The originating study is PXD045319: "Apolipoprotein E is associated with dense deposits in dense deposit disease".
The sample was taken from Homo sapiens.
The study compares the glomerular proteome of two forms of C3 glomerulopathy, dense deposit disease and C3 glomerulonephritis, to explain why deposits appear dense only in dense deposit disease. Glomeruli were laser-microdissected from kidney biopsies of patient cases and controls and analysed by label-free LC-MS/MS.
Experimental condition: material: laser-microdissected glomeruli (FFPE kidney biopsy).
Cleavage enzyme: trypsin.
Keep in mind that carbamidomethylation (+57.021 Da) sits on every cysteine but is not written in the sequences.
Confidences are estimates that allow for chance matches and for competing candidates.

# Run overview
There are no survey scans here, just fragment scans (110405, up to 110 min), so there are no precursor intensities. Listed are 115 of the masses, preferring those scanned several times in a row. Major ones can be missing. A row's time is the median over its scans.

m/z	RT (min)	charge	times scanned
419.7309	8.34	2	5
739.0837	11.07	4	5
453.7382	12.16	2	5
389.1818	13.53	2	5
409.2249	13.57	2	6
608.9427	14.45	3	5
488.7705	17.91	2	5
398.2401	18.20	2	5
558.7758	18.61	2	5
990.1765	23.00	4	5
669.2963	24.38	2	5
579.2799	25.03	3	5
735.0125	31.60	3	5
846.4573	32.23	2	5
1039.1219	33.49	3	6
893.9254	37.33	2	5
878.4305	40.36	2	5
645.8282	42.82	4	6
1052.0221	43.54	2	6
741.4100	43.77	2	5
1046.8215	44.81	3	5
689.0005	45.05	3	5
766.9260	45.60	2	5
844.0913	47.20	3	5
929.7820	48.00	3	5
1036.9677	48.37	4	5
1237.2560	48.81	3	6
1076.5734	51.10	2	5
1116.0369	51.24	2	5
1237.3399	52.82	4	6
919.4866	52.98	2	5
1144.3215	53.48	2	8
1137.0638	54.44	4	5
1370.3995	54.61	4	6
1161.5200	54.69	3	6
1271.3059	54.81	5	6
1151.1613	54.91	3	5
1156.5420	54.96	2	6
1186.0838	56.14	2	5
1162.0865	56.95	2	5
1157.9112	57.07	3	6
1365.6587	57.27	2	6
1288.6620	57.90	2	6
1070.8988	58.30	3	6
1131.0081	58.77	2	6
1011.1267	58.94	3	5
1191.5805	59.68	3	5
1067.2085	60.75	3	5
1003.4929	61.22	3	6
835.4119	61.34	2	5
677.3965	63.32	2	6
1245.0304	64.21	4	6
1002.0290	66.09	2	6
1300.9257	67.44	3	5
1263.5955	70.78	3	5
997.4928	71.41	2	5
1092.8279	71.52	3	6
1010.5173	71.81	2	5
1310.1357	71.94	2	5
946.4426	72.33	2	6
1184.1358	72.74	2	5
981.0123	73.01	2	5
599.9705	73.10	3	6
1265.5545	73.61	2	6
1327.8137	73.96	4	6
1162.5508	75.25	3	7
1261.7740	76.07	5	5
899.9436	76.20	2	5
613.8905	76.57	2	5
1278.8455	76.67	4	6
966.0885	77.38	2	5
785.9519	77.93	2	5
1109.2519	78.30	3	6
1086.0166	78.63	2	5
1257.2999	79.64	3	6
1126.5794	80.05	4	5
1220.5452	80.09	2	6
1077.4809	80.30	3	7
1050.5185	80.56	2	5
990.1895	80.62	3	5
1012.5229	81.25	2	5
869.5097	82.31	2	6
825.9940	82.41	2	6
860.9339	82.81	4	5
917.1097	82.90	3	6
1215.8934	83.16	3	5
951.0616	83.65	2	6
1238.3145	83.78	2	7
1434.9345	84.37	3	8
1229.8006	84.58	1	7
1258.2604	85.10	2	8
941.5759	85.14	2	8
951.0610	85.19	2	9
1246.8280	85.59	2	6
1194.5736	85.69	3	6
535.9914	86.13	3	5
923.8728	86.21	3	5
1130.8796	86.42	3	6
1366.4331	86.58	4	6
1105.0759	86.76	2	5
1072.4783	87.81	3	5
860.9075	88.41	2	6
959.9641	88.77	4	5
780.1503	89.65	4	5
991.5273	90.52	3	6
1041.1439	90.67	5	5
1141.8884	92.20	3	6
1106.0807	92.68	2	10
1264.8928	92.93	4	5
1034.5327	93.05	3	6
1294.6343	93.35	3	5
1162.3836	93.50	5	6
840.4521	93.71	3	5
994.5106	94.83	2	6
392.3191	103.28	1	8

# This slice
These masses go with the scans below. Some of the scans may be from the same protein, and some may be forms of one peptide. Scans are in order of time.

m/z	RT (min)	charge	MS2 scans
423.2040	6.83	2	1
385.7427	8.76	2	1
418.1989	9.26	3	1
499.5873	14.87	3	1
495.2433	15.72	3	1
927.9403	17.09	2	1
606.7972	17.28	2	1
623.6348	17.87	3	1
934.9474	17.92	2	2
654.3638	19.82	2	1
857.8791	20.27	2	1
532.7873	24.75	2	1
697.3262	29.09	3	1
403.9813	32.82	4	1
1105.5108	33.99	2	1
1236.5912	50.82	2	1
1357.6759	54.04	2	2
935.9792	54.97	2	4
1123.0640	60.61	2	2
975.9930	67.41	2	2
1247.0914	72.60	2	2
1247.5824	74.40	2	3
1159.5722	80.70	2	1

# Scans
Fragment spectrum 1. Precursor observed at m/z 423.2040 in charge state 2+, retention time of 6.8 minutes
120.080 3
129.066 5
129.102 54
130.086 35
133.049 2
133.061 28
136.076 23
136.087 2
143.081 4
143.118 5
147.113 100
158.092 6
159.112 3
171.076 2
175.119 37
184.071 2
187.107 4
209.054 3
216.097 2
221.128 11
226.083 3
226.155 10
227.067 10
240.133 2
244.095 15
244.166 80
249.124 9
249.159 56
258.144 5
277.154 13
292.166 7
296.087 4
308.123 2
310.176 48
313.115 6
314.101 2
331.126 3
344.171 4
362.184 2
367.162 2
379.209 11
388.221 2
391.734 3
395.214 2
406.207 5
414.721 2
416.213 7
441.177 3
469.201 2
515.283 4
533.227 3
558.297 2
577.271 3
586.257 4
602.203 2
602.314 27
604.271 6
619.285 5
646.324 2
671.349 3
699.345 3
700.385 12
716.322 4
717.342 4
Peaks accounted for: y1 at 147.113; y2 at 244.166; y4 at 416.213; y5 at 515.283; y5^2+ at 258.144; y6 at 602.314; b2 at 244.095; b3 at 331.126; y1-18 at 129.102; y1-17 at 130.086; y2-18 at 226.155; b2-18 at 226.083; b2-17 at 227.067; b3-18 at 313.115; b3-17 at 314.101; b5-18 at 469.201; a2 at 216.097; SV-28 internal at 159.112; SV internal at 187.107
Proposed peptide: DQSVGDPK
Reliability: 95%

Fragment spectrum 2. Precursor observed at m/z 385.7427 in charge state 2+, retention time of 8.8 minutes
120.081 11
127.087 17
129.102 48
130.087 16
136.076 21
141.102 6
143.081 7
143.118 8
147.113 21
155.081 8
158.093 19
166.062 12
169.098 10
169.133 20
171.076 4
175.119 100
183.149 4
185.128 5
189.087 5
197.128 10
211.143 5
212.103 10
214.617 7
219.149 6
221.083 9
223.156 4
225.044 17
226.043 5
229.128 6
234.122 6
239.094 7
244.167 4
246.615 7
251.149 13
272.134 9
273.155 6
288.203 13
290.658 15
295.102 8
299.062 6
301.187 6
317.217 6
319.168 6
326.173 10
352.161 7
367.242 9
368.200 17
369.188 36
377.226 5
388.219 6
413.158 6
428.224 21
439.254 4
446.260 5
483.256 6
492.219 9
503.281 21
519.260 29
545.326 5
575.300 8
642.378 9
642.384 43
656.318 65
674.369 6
Peaks accounted for: y1 at 147.113; y3 at 317.217; y4 at 446.260; y5 at 545.326; y6 at 642.384; y1-18 at 129.102; y1-17 at 130.087; precursor-17^2+ at 377.226
Proposed peptide: KPVELGK
Reliability: 90%

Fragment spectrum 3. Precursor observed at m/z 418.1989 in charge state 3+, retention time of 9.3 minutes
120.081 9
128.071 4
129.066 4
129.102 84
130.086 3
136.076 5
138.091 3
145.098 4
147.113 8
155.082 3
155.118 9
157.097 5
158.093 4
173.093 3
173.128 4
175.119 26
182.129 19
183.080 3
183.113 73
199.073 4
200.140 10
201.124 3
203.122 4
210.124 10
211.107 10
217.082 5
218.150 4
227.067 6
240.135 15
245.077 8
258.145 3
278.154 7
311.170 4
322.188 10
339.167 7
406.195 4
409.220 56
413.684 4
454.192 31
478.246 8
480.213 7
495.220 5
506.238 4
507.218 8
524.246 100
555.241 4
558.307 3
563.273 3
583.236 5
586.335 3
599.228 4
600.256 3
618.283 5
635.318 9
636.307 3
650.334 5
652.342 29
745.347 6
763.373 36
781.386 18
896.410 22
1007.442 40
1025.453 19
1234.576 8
Peaks accounted for: y1 at 175.119; y2 at 322.188; y3 at 409.220; y4 at 524.246; y5 at 652.342; y6 at 781.386; y7 at 896.410; y8 at 1025.453; y1-17 at 158.093; y4-18 at 506.238; y4-17 at 507.218; y5-17 at 635.318; y6-18 at 763.373; y8-18 at 1007.442; b2-18 at 210.124; b2-17 at 211.107; b3-18 at 339.167; b4-18 at 454.192; b5-18 at 583.236; b7-18^2+ at 413.684; a2 at 200.140; ED-28 internal at 217.082; ED-18 internal at 227.067; EK-18 internal at 240.135; ED internal at 245.077; EK internal at 258.145; Imm-F at 120.081
Proposed peptide: QVEDEKN(deam)SFR
Reliability: 99%

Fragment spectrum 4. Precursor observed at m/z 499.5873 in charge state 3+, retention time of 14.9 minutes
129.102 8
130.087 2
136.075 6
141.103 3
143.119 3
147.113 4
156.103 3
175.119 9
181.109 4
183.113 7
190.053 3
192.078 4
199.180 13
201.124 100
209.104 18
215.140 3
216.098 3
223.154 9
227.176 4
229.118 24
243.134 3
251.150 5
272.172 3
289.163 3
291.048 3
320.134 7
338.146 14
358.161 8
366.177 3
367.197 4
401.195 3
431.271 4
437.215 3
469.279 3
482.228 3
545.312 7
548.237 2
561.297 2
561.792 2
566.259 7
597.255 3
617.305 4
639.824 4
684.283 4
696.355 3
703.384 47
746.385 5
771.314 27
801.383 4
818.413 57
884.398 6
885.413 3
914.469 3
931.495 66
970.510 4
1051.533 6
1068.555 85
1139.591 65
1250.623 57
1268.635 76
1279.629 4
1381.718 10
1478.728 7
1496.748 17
Peaks accounted for: y1 at 175.119; y2 at 289.163; y3 at 431.271; y4 at 545.312; y6 at 703.384; y7 at 818.413; y8 at 931.495; y9 at 1068.555; y10 at 1139.591; y11 at 1268.635; y12 at 1381.718; b2 at 229.118; b3 at 358.161; b5 at 566.259; y7-17 at 801.383; y7-17^2+ at 401.195; y8-17 at 914.469; y9-17 at 1051.533; y10-18^2+ at 561.297; y10-17^2+ at 561.792; y11-18 at 1250.623; a2 at 201.124; precursor at 1496.748; AH-28 internal at 181.109; AH internal at 209.104; LE-28 internal at 215.140; HI-28 internal at 223.154; LE internal at 243.134; HI internal at 251.150; EAH-18 internal at 320.134; EAH internal at 338.146; HID internal at 366.177; AHID internal at 437.215
Proposed peptide: DLEAHIDSANK(me)NR
Reliability: 90%

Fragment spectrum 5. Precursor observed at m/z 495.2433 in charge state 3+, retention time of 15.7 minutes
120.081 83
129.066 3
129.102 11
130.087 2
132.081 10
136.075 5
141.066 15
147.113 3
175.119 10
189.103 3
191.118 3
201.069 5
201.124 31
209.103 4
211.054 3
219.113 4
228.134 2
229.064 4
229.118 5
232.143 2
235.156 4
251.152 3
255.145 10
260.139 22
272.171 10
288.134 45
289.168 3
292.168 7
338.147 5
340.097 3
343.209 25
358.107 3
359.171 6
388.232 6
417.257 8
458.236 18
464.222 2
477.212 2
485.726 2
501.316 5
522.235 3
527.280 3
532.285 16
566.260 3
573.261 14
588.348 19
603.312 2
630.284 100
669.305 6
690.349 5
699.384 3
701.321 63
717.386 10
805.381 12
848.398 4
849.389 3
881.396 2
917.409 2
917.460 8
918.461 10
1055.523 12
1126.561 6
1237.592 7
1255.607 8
Against scan 4, this peptide measures about 13.03 Da lighter. The peaks in common include scan 4's b2, b5 and y1. Moved by the same mass: scan 4's y4 to 532.285, y6 to 690.349, y7 to 805.381, y8 to 918.461, y9 to 1055.523.
Peaks accounted for: y1 at 175.119; y3 at 417.257; y4 at 532.285; y5 at 603.312; y6 at 690.349; y7 at 805.381; y8 at 918.461; y9 at 1055.523; y10 at 1126.561; y11 at 1255.607; b2 at 229.118; b5 at 566.260; b8 at 881.396; y11-18 at 1237.592; a2 at 201.124
Proposed peptide: DLEAHIDSAN(deam)KNR
Reliability: 98%

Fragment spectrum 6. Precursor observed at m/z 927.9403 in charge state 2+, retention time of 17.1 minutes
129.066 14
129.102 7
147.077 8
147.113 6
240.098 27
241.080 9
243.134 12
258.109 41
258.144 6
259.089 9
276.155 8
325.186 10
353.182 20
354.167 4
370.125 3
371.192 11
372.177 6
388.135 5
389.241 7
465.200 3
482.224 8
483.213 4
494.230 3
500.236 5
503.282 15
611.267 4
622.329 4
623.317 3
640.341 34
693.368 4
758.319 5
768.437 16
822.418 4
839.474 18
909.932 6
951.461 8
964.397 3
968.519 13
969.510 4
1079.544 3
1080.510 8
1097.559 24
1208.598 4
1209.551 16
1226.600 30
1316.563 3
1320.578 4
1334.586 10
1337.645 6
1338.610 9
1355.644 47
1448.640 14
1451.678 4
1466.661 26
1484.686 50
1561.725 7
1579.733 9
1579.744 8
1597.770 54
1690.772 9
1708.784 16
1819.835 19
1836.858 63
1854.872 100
Peaks accounted for: y1 at 147.113; y2 at 276.155; y3 at 389.241; y4 at 503.282; y5 at 640.341; y6 at 768.437; y7 at 839.474; y8 at 968.519; y9 at 1097.559; y10 at 1226.600; y11 at 1355.644; y12 at 1484.686; y13 at 1597.770; b2 at 258.109; b3 at 371.192; b4 at 500.236; b6 at 758.319; b13 at 1579.733; b14 at 1708.784; y1-18 at 129.102; y2-18 at 258.144; y5-18 at 622.329; y5-17 at 623.317; y9-18 at 1079.544; y10-18 at 1208.598; y11-18 at 1337.645; y11-17 at 1338.610; b2-18 at 240.098; b2-17 at 241.080; b3-18 at 353.182; b3-17 at 354.167; b4-18 at 482.224; b4-17 at 483.213; b5-18 at 611.267; b11-18 at 1334.586; b12-18 at 1448.640; b13-18 at 1561.725; b14-18 at 1690.772; precursor at 1854.872; LE internal at 243.134; EEE-18 internal at 370.125; LEE internal at 372.177; EEE internal at 388.135
Proposed peptide: EQLEEEEEAKHNLEK
Reliability: 99%

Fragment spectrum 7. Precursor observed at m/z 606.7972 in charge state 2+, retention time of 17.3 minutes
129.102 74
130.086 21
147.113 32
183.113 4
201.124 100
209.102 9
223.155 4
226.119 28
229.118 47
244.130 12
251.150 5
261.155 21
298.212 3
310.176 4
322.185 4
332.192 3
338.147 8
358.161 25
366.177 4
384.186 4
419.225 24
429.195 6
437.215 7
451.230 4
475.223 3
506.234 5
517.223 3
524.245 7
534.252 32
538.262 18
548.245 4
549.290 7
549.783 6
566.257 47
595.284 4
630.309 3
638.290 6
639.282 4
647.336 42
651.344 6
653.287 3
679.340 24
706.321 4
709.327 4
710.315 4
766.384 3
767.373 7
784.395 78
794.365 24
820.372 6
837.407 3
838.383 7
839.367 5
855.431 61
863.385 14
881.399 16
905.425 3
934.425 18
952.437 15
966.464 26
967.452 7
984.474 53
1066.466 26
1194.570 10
Relative to scan 5, the neutral mass is about 271.13 Da lighter. Recurring here: that scan's b2, b5 and b8. Moved by the same mass: that scan's y4 to 261.155 (y2 here), y5 to 332.192 (y3 here), y6 to 419.225 (y4 here), y7 to 534.252 (y5 here), y8 to 647.336 (y6 here).
Peaks accounted for: y1 at 147.113; y2 at 261.155; y3 at 332.192; y4 at 419.225; y5 at 534.252; y6 at 647.336; y7 at 784.395; y8 at 855.431; y9 at 984.474; b2 at 229.118; b3 at 358.161; b4 at 429.195; b5 at 566.257; b6 at 679.340; b7 at 794.365; b8 at 881.399; b9 at 952.437; y1-18 at 129.102; y1-17 at 130.086; y2-17 at 244.130; y5-17 at 517.223; y6-17 at 630.309; y7-18 at 766.384; y7-17 at 767.373; y7-17^2+ at 384.186; y9-18 at 966.464; y9-17 at 967.452; b5-18 at 548.245; b8-18 at 863.385; b9-18 at 934.425; a2 at 201.124; a5 at 538.262; a6 at 651.344; AH internal at 209.102; HI-28 internal at 223.155; HI internal at 251.150; AHI internal at 322.185; EAH internal at 338.147; HID internal at 366.177; AHID internal at 437.215; LEAH internal at 451.230
Proposed peptide: DLEAHIDSANK
Reliability: 99%

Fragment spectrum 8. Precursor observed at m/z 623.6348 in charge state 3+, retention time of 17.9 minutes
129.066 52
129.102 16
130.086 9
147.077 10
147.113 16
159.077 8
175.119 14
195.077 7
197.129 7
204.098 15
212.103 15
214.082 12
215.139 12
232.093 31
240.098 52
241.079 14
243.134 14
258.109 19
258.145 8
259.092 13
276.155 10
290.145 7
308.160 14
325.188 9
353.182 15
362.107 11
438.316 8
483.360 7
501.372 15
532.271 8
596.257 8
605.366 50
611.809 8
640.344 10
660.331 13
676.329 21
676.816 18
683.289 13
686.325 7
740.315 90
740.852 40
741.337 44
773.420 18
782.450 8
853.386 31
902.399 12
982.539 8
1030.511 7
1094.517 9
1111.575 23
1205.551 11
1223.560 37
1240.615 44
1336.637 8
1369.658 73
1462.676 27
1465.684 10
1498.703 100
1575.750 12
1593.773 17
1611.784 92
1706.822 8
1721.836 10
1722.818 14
Against scan 6, this peptide measures about 14.02 Da heavier. The peaks in common include that scan's b2, y1, y2 and y5. Moved by the same mass: scan 6's y6 to 782.450, y8 to 982.539, y9 to 1111.575, y10 to 1240.615, y11 to 1369.658.
Peaks accounted for: y1 at 147.113; y2 at 276.155; y5 at 640.344; y6 at 782.450; y8 at 982.539; y9 at 1111.575; y10 at 1240.615; y11 at 1369.658; y12 at 1498.703; y13 at 1611.784; b2 at 258.109; y1-18 at 129.102; y1-17 at 130.086; y2-18 at 258.145; y10-18^2+ at 611.809; y11-18^2+ at 676.329; y11-17^2+ at 676.816; y12-18^2+ at 740.852; y12-17^2+ at 741.337; y13-18 at 1593.773; y14-18 at 1721.836; y14-17 at 1722.818; b2-18 at 240.098; b2-17 at 241.079; b3-18 at 353.182; b6-18 at 740.315; b14-17^2+ at 853.386; LE-28 internal at 215.139; LE internal at 243.134; EE internal at 259.092
Proposed peptide: EQLEEEEEAK(me)HNLEK
Reliability: 90%

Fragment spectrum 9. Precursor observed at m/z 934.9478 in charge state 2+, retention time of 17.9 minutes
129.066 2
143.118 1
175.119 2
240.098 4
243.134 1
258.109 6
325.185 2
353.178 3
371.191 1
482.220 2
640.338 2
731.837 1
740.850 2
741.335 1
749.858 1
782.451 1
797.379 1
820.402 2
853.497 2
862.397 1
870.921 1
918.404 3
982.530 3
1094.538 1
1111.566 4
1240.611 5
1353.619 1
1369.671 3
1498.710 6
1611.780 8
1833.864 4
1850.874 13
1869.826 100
The same neutral mass as scan 8, at another charge and at about the same time. Recurring here: scan 8's y5, y6, y8, y9, y10, y11, y12 and y13.
Peaks accounted for: y5 at 640.338; y6 at 782.451; y7 at 853.497; y8 at 982.530; y9 at 1111.566; y10 at 1240.611; y11 at 1369.671; y12 at 1498.710; y12^2+ at 749.858; y13 at 1611.780; b2 at 258.109; b3 at 371.191; b13^2+ at 797.379; y9-17 at 1094.538; y12-18^2+ at 740.850; y12-17^2+ at 741.335; b2-18 at 240.098; b3-18 at 353.178; b4-18 at 482.220; b12-18^2+ at 731.837
Proposed peptide: EQLEEEEEAK(me)HNLEK
Reliability: 90%

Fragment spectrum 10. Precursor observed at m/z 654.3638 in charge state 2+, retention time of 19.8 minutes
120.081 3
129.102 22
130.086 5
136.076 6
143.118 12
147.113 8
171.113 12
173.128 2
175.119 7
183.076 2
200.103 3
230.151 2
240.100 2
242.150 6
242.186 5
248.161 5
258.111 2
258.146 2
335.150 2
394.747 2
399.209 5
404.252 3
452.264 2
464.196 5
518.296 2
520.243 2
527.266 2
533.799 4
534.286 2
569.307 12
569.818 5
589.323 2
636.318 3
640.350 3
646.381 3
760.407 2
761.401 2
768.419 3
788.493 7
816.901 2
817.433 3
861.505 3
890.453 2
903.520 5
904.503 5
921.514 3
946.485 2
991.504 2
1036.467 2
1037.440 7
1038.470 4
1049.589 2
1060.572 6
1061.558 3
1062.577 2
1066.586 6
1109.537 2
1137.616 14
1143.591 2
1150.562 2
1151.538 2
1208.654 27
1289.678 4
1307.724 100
Peaks accounted for: y1 at 147.113; y2 at 248.161; y6 at 788.493; y6^2+ at 394.747; y7 at 903.520; y7^2+ at 452.264; y8 at 1066.586; y8^2+ at 533.799; y9 at 1137.616; y9^2+ at 569.307; y10 at 1208.654; b2 at 171.113; b3 at 242.150; b5 at 520.243; b8 at 890.453; b9 at 1060.572; y1-18 at 129.102; y1-17 at 130.086; y2-18 at 230.151; b10-18 at 1143.591; a2 at 143.118; precursor at 1307.724; Imm-Y at 136.076
Proposed peptide: VAAYDKLEK(ac)TK
Reliability: 75%
Not ruled out: VAAYDK(ac)LEKTK, 15%
These differ only in where the modification sits.

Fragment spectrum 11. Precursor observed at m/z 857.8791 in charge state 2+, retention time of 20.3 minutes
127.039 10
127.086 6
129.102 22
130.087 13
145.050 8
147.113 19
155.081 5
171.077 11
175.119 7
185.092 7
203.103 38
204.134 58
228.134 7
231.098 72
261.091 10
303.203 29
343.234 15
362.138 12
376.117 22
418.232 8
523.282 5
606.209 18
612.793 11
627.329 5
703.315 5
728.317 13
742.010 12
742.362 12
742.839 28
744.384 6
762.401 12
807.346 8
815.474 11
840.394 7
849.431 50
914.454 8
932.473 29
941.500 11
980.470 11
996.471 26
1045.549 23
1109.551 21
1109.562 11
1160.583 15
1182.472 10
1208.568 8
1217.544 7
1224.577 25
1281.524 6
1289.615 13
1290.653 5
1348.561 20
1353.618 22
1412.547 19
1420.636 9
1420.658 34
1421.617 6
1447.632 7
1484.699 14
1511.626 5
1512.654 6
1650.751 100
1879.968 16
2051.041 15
Peaks accounted for: y1 at 147.113; y2 at 204.134; y3 at 303.203; y4 at 418.232; y7 at 762.401; y8 at 849.431; y9 at 996.471; y10 at 1109.551; y11 at 1224.577; y11^2+ at 612.793; y12 at 1353.618; y13^2+ at 742.839; b2 at 231.098; b3 at 362.138; b5 at 606.209; b12 at 1412.547; b13 at 1511.626; y1-18 at 129.102; y1-17 at 130.087; y7-18 at 744.384; y9-64 at 932.473; y10-64 at 1045.549; y11-64 at 1160.583; y12-64 at 1289.615; y13-64 at 1420.658; b12-64 at 1348.561; b13-64 at 1447.632; a2 at 203.103; EM internal at 261.091; MED internal at 376.117
Proposed peptide: TEMEDLM(ox)SSK(me)DDVGK
Reliability: 75%
Not ruled out: TEMEDLM(ox)SSKD(me)DVGK, 15%; anything else, 10%
These differ only in where the modification sits.

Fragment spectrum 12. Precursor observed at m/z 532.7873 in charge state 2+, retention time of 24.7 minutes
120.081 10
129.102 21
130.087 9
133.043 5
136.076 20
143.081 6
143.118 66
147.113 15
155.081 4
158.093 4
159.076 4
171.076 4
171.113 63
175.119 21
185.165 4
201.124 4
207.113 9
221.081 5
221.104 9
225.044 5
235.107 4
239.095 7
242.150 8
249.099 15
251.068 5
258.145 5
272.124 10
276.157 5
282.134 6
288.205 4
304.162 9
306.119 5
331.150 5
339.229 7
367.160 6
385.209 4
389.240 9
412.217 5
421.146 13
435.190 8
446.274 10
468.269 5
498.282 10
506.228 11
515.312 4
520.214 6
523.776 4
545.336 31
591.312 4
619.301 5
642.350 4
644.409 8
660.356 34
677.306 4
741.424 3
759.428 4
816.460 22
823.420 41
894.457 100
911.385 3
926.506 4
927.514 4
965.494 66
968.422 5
Peaks accounted for: y1 at 147.113; y2 at 276.157; y3 at 389.240; y5 at 660.356; y6 at 823.420; y6^2+ at 412.217; y7 at 894.457; y8 at 965.494; b2 at 171.113; b3 at 242.150; y1-18 at 129.102; y1-17 at 130.087; y2-18 at 258.145; y5-18 at 642.350; a2 at 143.118; precursor-18^2+ at 523.776; AA internal at 143.081; AY-28 internal at 207.113; AY internal at 235.107; DK(fo) internal at 272.124; DK(fo)L internal at 385.209; YDK(fo) internal at 435.190; AYDK(fo) internal at 506.228; Imm-Y at 136.076
Proposed peptide: VAAYDK(fo)LEK
Reliability: 90%

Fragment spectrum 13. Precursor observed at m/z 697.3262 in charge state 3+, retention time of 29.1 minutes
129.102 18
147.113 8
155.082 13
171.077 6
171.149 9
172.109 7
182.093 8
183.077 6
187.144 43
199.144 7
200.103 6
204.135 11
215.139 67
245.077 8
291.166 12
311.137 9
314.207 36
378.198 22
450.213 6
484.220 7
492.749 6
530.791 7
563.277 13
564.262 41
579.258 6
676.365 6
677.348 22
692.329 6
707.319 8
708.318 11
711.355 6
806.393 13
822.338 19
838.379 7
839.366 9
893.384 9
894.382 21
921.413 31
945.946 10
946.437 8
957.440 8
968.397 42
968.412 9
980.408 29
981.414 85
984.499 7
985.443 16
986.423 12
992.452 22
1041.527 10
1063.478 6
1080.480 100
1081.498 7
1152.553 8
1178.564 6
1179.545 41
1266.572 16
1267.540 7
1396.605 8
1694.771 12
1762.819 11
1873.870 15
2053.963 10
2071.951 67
Peaks accounted for: y1 at 147.113; y2 at 204.135; y3 at 291.166; y4 at 378.198; y6 at 564.262; y7 at 677.348; y8 at 806.393; y9 at 921.413; y10 at 992.452; y16 at 1762.819; y17^2+ at 945.946; b2 at 200.103; b8 at 985.443; b12^2+ at 707.319; y1-18 at 129.102; y17-17 at 1873.870; b2-18 at 182.093; b2-17 at 183.077; b3-17 at 311.137; b7-18 at 838.379; b7-17 at 839.366; b8-17 at 968.412; b8-18^2+ at 484.220; b9-17 at 1081.498; b11-18 at 1266.572; b11-17 at 1267.540; b12-17 at 1396.605; b15-18 at 1694.771; a2 at 172.109; a8 at 957.440
Proposed peptide: QAQQERDELADEIAN(deam)SSGK
Reliability: 90%

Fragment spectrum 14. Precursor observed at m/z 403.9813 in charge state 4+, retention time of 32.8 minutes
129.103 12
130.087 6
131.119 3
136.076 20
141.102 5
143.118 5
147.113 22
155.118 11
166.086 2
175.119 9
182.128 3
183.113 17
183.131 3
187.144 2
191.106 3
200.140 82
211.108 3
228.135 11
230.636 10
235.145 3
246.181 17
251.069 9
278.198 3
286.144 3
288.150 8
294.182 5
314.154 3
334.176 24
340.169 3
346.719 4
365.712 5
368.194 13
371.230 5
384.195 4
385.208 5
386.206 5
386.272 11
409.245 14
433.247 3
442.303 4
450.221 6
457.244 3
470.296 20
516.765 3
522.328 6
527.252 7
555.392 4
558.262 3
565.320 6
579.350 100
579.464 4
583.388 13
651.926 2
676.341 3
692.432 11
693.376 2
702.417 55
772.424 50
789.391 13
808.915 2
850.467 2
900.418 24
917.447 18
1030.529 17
Peaks accounted for: y1 at 175.119; y3^2+ at 230.636; y4^2+ at 288.150; y6 at 789.391; y7 at 917.447; y8 at 1030.529; b3 at 371.230; b4 at 470.296; b5 at 583.388; y4-17 at 558.262; y7-17 at 900.418; y7-18^2+ at 450.221; a4 at 442.303; a5 at 555.392
Proposed peptide: LK(me)DVLLQVDDERR
Reliability: 75%
Not ruled out: LKD(me)VLLQVDDERR, 15%
These differ only in where the modification sits.

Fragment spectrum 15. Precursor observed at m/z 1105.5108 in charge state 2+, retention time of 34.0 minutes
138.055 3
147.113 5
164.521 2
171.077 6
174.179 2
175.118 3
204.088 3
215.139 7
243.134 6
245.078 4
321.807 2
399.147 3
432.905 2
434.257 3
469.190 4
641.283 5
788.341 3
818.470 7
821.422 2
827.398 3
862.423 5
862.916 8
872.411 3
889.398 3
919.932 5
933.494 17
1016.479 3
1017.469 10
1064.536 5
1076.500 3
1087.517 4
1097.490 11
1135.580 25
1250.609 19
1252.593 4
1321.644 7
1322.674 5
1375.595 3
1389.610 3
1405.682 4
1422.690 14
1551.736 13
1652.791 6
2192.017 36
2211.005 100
Peaks accounted for: y1 at 147.113; y4 at 434.257; y7 at 818.470; y8 at 933.494; y9 at 1064.536; y10 at 1135.580; y11 at 1250.609; y12 at 1321.644; y13 at 1422.690; y14 at 1551.736; y15 at 1652.791; y16^2+ at 862.423; y17^2+ at 919.932; b2 at 243.134; b7 at 788.341; y13-17 at 1405.682; b4-18 at 469.190; b6-18 at 641.283; a2 at 215.139; ED internal at 245.078
Proposed peptide: ELEDATETADAMN(deam)REVSSLK
Reliability: 98%

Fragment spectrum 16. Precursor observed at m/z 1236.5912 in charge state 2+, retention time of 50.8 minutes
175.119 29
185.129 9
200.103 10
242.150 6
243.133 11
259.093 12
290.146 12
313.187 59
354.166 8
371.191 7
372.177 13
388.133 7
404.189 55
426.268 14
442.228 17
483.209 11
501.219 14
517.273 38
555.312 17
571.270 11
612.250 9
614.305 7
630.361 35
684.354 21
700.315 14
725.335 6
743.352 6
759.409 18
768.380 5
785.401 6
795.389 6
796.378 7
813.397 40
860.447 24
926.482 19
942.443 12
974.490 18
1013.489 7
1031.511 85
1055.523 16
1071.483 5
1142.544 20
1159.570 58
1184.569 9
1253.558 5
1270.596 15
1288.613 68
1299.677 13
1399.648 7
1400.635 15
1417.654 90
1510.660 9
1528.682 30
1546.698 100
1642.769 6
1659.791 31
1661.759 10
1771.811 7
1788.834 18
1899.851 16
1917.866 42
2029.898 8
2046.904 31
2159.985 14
Peaks accounted for: y1 at 175.119; y2 at 290.146; y3 at 404.189; y4 at 517.273; y5 at 630.361; y7 at 860.447; y8 at 974.490; y9 at 1031.511; y10 at 1159.570; y11 at 1288.613; y12 at 1417.654; y13 at 1546.698; y14 at 1659.791; y15 at 1788.834; y16 at 1917.866; y17 at 2046.904; y18 at 2159.985; b2 at 185.129; b3 at 313.187; b4 at 426.268; b5 at 555.312; b6 at 684.354; b7 at 813.397; b8 at 926.482; b9 at 1055.523; b10 at 1184.569; y10-17 at 1142.544; y11-18 at 1270.596; y12-18 at 1399.648; y12-17 at 1400.635; y13-18 at 1528.682; y14-17 at 1642.769; y15-17 at 1771.811; y16-18 at 1899.851; y17-17 at 2029.898; b7-18 at 795.389; b7-17 at 796.378; a7 at 785.401; AQ internal at 200.103; QL internal at 242.150; LE internal at 243.133; EE internal at 259.093; LEE-18 internal at 354.166; QLE internal at 371.191; LEE internal at 372.177; EEE internal at 388.133; AQLE internal at 442.228; LEEE internal at 501.219
Proposed peptide: IAQLEEELEEEQGNTELINDR
Reliability: 99%

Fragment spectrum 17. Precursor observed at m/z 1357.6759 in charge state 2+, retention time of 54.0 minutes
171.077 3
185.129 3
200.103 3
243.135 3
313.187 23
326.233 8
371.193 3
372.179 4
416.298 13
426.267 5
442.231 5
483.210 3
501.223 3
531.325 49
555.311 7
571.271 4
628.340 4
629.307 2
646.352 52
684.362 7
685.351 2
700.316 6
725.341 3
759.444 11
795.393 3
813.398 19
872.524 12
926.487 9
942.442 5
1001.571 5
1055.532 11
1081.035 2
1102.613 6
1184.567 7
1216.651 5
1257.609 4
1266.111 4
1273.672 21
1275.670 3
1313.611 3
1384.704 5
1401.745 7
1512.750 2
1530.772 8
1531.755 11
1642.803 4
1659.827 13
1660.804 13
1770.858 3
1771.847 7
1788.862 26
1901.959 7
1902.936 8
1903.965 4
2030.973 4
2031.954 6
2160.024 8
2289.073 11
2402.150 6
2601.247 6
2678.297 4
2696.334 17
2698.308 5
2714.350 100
Compared with scan 16, this peptide measures about 242.17 Da heavier. Shared peaks include scan 16's b3, b4, b5, b6, b7, b8, b9 and b10. Shifted by that mass: scan 16's y3 to 646.352 (y5 here), y4 to 759.444 (y6 here), y5 to 872.524 (y7 here), y7 to 1102.613 (y9 here), y8 to 1216.651 (y10 here).
Peaks accounted for: y3 at 416.298; y4 at 531.325; y5 at 646.352; y6 at 759.444; y7 at 872.524; y8 at 1001.571; y9 at 1102.613; y10 at 1216.651; y11 at 1273.672; y12 at 1401.745; y13 at 1530.772; y14 at 1659.827; y15 at 1788.862; y16 at 1901.959; y17 at 2030.973; y18 at 2160.024; y19 at 2289.073; y20 at 2402.150; y22 at 2601.247; b2 at 185.129; b3 at 313.187; b4 at 426.267; b5 at 555.311; b6 at 684.362; b7 at 813.398; b8 at 926.487; b9 at 1055.532; b10 at 1184.567; b11 at 1313.611; y5-18 at 628.340; y12-17 at 1384.704; y13-18 at 1512.750; y14-17 at 1642.803; y15-18 at 1770.858; y15-17 at 1771.847; b7-18 at 795.393; precursor at 2714.350; AQ internal at 200.103; LE internal at 243.135; QLE internal at 371.193; LEE internal at 372.179; AQLE internal at 442.231
Proposed peptide: IAQLEEELEEEQGNTELIN(deam)DRLK
Reliability: 99%

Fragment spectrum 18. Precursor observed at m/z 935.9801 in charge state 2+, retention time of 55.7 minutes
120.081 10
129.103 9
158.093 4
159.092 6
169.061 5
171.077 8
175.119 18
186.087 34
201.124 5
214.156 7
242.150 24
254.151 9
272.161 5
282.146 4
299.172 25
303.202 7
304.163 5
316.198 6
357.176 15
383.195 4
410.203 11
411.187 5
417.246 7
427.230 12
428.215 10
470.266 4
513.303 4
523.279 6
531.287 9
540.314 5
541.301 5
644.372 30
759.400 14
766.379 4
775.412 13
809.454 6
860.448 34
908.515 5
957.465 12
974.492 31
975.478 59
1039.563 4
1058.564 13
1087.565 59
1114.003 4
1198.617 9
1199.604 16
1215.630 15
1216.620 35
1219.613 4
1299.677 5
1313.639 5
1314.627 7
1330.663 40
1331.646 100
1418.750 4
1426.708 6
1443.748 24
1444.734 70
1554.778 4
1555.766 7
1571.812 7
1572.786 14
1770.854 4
Peaks accounted for: y1 at 175.119; y2 at 304.163; y3 at 417.246; y4 at 531.287; y5 at 644.372; y6 at 759.400; y7 at 860.448; y8 at 974.492; y10 at 1216.620; y11 at 1331.646; y12 at 1444.734; y13 at 1572.786; b2 at 186.087; b3 at 299.172; b4 at 427.230; b5 at 540.314; y8-17 at 957.465; y10-18 at 1198.617; y11-18 at 1313.639; y11-17 at 1314.627; y12-18 at 1426.708; y13-18 at 1554.778; y13-17 at 1555.766; b2-17 at 169.061; b3-17 at 282.146; b4-17 at 410.203; b7-18 at 766.379; a2 at 158.093; LQ-28 internal at 214.156; LQ internal at 242.150; QID internal at 357.176
Proposed peptide: ANLQIDQ(deam)INTDLNLER
Reliability: 80%
Not ruled out: ANLQ(deam)IDQINTDLNLER, 10%; ANLQIDQIN(deam)TDLNLER, 5%
These differ only in where the modification sits.

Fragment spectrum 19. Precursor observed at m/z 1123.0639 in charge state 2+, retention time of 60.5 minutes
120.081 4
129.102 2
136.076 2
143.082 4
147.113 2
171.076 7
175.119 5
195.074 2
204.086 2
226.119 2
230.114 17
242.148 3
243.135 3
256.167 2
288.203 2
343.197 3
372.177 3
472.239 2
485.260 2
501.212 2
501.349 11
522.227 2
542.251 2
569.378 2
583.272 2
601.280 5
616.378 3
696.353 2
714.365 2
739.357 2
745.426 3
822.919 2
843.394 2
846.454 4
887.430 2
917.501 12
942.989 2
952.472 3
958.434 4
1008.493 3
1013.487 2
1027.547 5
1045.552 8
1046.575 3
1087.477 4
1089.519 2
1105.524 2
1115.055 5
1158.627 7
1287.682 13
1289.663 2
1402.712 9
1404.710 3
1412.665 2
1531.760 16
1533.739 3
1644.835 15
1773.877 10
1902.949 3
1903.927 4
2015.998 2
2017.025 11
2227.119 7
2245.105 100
Peaks accounted for: y1 at 175.119; y2 at 288.203; y4 at 501.349; y5 at 616.378; y6 at 745.426; y7 at 846.454; y8 at 917.501; y9 at 1045.552; y10 at 1158.627; y11 at 1287.682; y12 at 1402.712; y13 at 1531.760; y14 at 1644.835; y14^2+ at 822.919; y15 at 1773.877; y15^2+ at 887.430; y16 at 1902.949; y17 at 2015.998; y17^2+ at 1008.493; b2 at 230.114; b3 at 343.197; b4 at 472.239; b5 at 601.280; b6 at 714.365; b7 at 843.394; b8 at 958.434; b9 at 1087.477; y9-18 at 1027.547; b5-18 at 583.272; b6-18 at 696.353; precursor at 2245.105; QL internal at 242.148; LE internal at 243.135; LEE internal at 372.177; LEEL internal at 485.260
Proposed peptide: TQLEELEDELQATEDAK(me)LR
Reliability: 85%
Not ruled out: anything else, 15%

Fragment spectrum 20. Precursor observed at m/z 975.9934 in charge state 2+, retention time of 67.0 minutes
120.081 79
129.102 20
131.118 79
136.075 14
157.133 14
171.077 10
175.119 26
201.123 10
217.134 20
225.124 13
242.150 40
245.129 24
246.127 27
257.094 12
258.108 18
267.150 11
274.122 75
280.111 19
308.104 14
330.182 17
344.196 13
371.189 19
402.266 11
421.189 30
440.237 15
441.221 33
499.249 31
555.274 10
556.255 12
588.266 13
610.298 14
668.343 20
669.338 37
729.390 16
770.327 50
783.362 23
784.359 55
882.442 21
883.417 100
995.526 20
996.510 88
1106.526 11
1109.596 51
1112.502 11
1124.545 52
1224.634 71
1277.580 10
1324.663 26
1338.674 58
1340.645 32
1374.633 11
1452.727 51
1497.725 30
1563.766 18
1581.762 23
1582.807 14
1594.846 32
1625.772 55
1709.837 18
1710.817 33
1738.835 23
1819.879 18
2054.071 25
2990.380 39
Peaks accounted for: y1 at 175.119; y3 at 441.221; y4 at 556.255; y5 at 669.338; y6 at 784.359; y7 at 883.417; y8 at 996.510; y9 at 1109.596; y10 at 1224.634; y12 at 1452.727; y13 at 1581.762; y14 at 1709.837; b2 at 242.150; b4 at 499.249; y13-18 at 1563.766; y15-18 at 1819.879; b2-17 at 225.124
Proposed peptide: LQQELDDLLVDLDHQ(deam)R
Reliability: 95%

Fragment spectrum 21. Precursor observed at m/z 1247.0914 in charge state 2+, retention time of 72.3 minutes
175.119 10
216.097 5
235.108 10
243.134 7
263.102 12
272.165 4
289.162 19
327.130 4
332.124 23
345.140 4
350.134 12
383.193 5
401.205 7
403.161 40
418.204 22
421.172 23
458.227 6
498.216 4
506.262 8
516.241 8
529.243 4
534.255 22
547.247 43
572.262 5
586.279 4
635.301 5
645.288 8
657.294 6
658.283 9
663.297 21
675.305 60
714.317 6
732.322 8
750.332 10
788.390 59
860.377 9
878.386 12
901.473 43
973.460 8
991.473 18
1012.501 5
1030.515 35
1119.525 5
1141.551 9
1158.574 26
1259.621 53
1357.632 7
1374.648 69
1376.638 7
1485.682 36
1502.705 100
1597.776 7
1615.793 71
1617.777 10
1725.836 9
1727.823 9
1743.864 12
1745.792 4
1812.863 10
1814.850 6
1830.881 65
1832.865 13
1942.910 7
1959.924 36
Peaks accounted for: y1 at 175.119; y2 at 289.162; y3 at 418.204; y4 at 547.247; y5 at 675.305; y6 at 788.390; y7 at 901.473; y8 at 1030.515; y9 at 1158.574; y10 at 1259.621; y11 at 1374.648; y12 at 1502.705; y13 at 1615.793; y14 at 1743.864; y15 at 1830.881; y16 at 1959.924; b2 at 263.102; b3 at 350.134; b4 at 421.172; b5 at 534.255; b6 at 663.297; b7 at 750.332; b8 at 878.386; b9 at 991.473; b10 at 1119.525; y5-18 at 657.294; y5-17 at 658.283; y8-18 at 1012.501; y9-17 at 1141.551; y11-17 at 1357.632; y12-17 at 1485.682; y13-18 at 1597.776; y14-18 at 1725.836; y15-18 at 1812.863; y16-17 at 1942.910; b3-18 at 332.124; b4-18 at 403.161; b5-18 at 516.241; b6-18 at 645.288; b7-18 at 732.322; b8-18 at 860.377; b9-18 at 973.460; a2 at 235.108; a5 at 506.262; a6 at 635.301; SQ internal at 216.097; LE internal at 243.134; ESQ-18 internal at 327.130; ESQ internal at 345.140; SALE internal at 401.205; LESQ internal at 458.227
Proposed peptide: DFSALESQLQDTQELLQEENR
Reliability: 99%

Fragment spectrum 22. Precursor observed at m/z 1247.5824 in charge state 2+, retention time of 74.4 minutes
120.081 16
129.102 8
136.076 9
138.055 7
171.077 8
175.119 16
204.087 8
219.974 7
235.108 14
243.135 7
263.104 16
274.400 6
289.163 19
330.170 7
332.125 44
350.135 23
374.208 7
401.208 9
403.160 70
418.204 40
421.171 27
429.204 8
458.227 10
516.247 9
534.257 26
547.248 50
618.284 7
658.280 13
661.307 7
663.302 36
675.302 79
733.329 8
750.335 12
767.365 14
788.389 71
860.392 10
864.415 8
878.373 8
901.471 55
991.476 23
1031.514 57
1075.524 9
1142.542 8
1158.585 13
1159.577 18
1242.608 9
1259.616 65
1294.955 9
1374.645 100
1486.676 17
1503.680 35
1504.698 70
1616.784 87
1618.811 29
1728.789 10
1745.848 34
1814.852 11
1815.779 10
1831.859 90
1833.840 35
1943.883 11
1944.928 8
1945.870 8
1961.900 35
Relative to scan 21, this peptide measures about 0.98 Da heavier. The peaks in common include scan 21's y3, y4, y5, y6, y7, y9, y10 and y11. Moved by the same mass: that scan's y12 to 1503.680, y13 to 1616.784, y15 to 1831.859.
Peaks accounted for: y1 at 175.119; y2 at 289.163; y3 at 418.204; y4 at 547.248; y5 at 675.302; y6 at 788.389; y7 at 901.471; y9 at 1158.585; y10 at 1259.616; y11 at 1374.645; y12 at 1503.680; y13 at 1616.784; y15 at 1831.859; b2 at 263.104; b3 at 350.135; b4 at 421.171; b5 at 534.257; b6 at 663.302; b7 at 750.335; b8 at 878.373; b9 at 991.476; y5-17 at 658.280; y10-17 at 1242.608; y12-17 at 1486.676; y14-17^2+ at 864.415; y15-17 at 1814.852; y16-17 at 1943.883; b3-18 at 332.125; b4-18 at 403.160; b5-18 at 516.247; b8-18 at 860.392; a2 at 235.108; LE internal at 243.135; LESQ internal at 458.227; Imm-F at 120.081
Proposed peptide: DFSALESQLQ(deam)DTQELLQEENR
Reliability: 90%

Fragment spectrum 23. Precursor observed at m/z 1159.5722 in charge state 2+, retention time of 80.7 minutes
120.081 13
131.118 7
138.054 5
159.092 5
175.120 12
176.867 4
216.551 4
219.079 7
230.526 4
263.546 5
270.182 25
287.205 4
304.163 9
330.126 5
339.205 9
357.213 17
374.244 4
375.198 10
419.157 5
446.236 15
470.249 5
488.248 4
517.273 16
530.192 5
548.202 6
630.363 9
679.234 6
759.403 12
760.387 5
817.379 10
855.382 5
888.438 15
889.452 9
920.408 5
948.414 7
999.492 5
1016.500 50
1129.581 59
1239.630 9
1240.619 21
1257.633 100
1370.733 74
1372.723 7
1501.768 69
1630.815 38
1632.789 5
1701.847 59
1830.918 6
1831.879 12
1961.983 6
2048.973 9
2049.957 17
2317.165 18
Peaks accounted for: y1 at 175.120; y2 at 304.163; y3 at 375.198; y4 at 446.236; y5 at 517.273; y6 at 630.363; y7 at 759.403; y8 at 888.438; y9 at 1016.500; y10 at 1129.581; y11 at 1257.633; y12 at 1370.733; y13 at 1501.768; y14 at 1630.815; y15 at 1701.847; y16 at 1830.918; y18 at 2048.973; b2 at 270.182; b3 at 357.213; b4 at 488.248; b7 at 817.379; b8 at 948.414; y9-17 at 999.492; y11-18 at 1239.630; y11-17 at 1240.619; b3-18 at 339.205; b4-18 at 470.249; SM internal at 219.079; SMEA internal at 419.157
Proposed peptide: LK(fo)SMEAEMIQLQEELAAAER
Reliability: 90%

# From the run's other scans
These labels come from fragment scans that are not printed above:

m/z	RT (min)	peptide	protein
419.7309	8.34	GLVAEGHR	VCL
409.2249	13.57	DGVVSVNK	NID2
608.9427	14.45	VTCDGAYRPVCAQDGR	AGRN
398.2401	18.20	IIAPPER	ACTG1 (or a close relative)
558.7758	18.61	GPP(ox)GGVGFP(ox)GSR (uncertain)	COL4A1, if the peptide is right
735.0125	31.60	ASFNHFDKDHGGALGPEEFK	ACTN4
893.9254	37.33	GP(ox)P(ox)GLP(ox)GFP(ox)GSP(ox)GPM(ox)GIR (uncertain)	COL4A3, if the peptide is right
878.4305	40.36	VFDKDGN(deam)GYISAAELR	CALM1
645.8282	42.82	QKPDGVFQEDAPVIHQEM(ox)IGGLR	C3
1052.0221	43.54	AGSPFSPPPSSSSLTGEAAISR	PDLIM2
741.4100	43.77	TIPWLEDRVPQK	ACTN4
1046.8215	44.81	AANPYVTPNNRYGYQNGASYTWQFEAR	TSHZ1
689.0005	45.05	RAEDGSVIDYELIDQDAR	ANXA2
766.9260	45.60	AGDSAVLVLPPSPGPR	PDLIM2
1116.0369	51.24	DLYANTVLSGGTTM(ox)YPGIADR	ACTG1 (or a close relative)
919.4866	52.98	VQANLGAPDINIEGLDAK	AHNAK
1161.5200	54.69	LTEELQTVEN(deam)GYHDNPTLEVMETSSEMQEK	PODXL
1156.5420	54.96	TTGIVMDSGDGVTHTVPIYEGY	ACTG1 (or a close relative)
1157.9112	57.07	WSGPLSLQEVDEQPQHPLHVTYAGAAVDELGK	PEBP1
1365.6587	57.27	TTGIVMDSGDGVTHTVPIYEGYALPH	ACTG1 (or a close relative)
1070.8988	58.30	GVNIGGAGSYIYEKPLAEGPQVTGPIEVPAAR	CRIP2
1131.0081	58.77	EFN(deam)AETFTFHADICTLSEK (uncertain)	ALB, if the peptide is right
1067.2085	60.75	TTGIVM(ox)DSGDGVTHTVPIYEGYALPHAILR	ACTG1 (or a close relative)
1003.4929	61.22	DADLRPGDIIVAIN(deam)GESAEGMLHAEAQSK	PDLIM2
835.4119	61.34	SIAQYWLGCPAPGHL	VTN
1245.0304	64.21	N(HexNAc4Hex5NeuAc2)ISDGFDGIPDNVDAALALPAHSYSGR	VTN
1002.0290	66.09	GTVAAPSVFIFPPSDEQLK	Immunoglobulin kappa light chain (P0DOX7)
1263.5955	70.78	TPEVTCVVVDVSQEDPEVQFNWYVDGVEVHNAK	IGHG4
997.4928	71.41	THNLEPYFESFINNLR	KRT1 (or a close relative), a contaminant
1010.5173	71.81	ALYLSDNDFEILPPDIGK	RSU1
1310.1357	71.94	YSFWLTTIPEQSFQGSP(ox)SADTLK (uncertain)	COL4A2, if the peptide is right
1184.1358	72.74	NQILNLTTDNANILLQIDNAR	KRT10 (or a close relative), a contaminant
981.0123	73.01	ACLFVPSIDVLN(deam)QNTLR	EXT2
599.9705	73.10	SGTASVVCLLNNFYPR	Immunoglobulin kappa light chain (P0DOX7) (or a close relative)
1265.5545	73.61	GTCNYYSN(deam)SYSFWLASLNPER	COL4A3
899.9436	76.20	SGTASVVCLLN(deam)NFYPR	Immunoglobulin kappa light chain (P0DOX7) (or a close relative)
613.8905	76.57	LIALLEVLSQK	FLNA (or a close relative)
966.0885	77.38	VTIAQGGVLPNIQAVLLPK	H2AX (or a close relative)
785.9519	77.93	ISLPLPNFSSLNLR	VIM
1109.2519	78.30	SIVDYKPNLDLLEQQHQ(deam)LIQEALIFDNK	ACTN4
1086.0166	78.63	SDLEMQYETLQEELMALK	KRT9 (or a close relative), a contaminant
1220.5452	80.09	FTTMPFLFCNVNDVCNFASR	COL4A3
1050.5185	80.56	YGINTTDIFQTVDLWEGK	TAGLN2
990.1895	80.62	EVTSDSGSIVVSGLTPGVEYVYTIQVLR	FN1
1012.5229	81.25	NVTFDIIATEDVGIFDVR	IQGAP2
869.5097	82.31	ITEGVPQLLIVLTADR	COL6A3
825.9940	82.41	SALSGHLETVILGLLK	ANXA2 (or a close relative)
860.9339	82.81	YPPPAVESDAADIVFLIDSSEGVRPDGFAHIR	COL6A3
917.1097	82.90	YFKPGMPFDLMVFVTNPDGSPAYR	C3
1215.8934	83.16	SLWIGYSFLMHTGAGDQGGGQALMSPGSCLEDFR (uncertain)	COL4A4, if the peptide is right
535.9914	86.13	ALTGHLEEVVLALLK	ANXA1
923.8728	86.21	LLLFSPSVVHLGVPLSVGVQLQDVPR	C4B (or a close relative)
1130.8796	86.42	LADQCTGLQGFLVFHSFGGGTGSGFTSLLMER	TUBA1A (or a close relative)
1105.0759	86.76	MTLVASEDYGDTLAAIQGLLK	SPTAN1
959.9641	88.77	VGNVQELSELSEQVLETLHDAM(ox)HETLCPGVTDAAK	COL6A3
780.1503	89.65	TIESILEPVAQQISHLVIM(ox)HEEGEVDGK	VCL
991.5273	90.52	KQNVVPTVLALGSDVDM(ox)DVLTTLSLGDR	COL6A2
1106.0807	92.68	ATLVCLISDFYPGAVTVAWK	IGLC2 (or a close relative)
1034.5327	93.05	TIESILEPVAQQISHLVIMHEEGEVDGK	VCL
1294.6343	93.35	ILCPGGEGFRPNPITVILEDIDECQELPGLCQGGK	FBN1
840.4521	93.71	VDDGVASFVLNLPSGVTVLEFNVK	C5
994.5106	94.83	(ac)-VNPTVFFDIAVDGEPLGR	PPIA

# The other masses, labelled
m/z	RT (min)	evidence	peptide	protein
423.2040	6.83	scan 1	DQSVGDPK	SCARB2
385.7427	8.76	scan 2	KPVELGK	GALM
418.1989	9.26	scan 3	QVEDEKN(deam)SFR	MYH9
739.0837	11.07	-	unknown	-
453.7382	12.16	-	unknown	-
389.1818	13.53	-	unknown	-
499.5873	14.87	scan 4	DLEAHIDSANK(me)NR	MYH9
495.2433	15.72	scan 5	DLEAHIDSAN(deam)KNR	MYH9
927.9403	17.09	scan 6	EQLEEEEEAKHNLEK	MYH9
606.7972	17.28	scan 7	DLEAHIDSANK	MYH9
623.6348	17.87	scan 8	EQLEEEEEAK(me)HNLEK	MYH9
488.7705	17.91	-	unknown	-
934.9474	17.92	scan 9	EQLEEEEEAK(me)HNLEK	MYH9
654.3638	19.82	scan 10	VAAYDKLEK(ac)TK (site uncertain)	MYH9
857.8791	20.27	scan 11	TEMEDLM(ox)SSK(me)DDVGK (site uncertain)	MYH9
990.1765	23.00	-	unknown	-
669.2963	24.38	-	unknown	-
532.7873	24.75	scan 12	VAAYDK(fo)LEK	MYH9
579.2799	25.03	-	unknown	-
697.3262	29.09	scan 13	QAQQERDELADEIAN(deam)SSGK	MYH9
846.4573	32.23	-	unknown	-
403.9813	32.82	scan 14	LK(me)DVLLQVDDERR (site uncertain)	MYH9
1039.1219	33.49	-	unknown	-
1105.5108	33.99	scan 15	ELEDATETADAMN(deam)REVSSLK	MYH9
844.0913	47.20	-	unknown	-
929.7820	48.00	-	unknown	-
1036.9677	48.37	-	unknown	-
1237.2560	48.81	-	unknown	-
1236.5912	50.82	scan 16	IAQLEEELEEEQGNTELINDR	MYH9
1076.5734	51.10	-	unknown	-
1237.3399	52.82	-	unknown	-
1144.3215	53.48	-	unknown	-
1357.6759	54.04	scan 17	IAQLEEELEEEQGNTELIN(deam)DRLK	MYH9
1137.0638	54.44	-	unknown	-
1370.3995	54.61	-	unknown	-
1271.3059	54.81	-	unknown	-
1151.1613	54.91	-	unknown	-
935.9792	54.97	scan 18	ANLQIDQ(deam)INTDLNLER (site uncertain)	MYH9
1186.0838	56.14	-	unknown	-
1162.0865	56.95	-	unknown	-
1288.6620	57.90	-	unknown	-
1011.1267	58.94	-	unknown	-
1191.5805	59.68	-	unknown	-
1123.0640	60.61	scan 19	TQLEELEDELQATEDAK(me)LR	MYH9 (or a close relative)
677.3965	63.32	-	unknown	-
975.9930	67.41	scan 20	LQQELDDLLVDLDHQ(deam)R	MYH9
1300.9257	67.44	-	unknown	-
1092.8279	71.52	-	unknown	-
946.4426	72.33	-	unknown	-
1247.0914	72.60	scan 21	DFSALESQLQDTQELLQEENR	MYH9
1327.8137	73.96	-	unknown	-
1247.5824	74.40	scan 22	DFSALESQLQ(deam)DTQELLQEENR	MYH9
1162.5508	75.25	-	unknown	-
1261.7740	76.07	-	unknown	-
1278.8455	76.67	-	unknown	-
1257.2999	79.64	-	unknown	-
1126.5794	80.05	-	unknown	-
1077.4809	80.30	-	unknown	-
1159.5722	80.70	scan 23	LK(fo)SMEAEMIQLQEELAAAER	MYH9
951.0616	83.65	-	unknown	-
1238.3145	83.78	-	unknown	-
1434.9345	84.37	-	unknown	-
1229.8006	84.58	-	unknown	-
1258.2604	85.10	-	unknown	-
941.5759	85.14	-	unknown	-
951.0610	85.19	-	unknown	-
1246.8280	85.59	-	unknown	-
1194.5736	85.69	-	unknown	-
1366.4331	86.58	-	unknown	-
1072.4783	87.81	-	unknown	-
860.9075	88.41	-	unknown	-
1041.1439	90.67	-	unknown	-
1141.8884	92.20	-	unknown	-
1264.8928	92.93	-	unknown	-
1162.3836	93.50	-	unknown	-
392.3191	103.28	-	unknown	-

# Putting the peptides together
- Scans 3, 4, 5, 6, 7, 8, 9, 10, 11, 12, 13, 14, 15, 16, 17, 18, 19, 20, 21, 22 and 23: 17 peptides of Myosin-9 (MYH9, P35579). These scans cover residues 1302-1322, 1333-1357, 1405-1415, 1418-1433, 1504-1518, 1539-1557, 1621-1633, 1675-1694, 1698-1716, 1731-1753, 1755-1770, 1844-1856 and 1899-1918 of its 1960 residues. 1 of the peptides could also come from a close relative.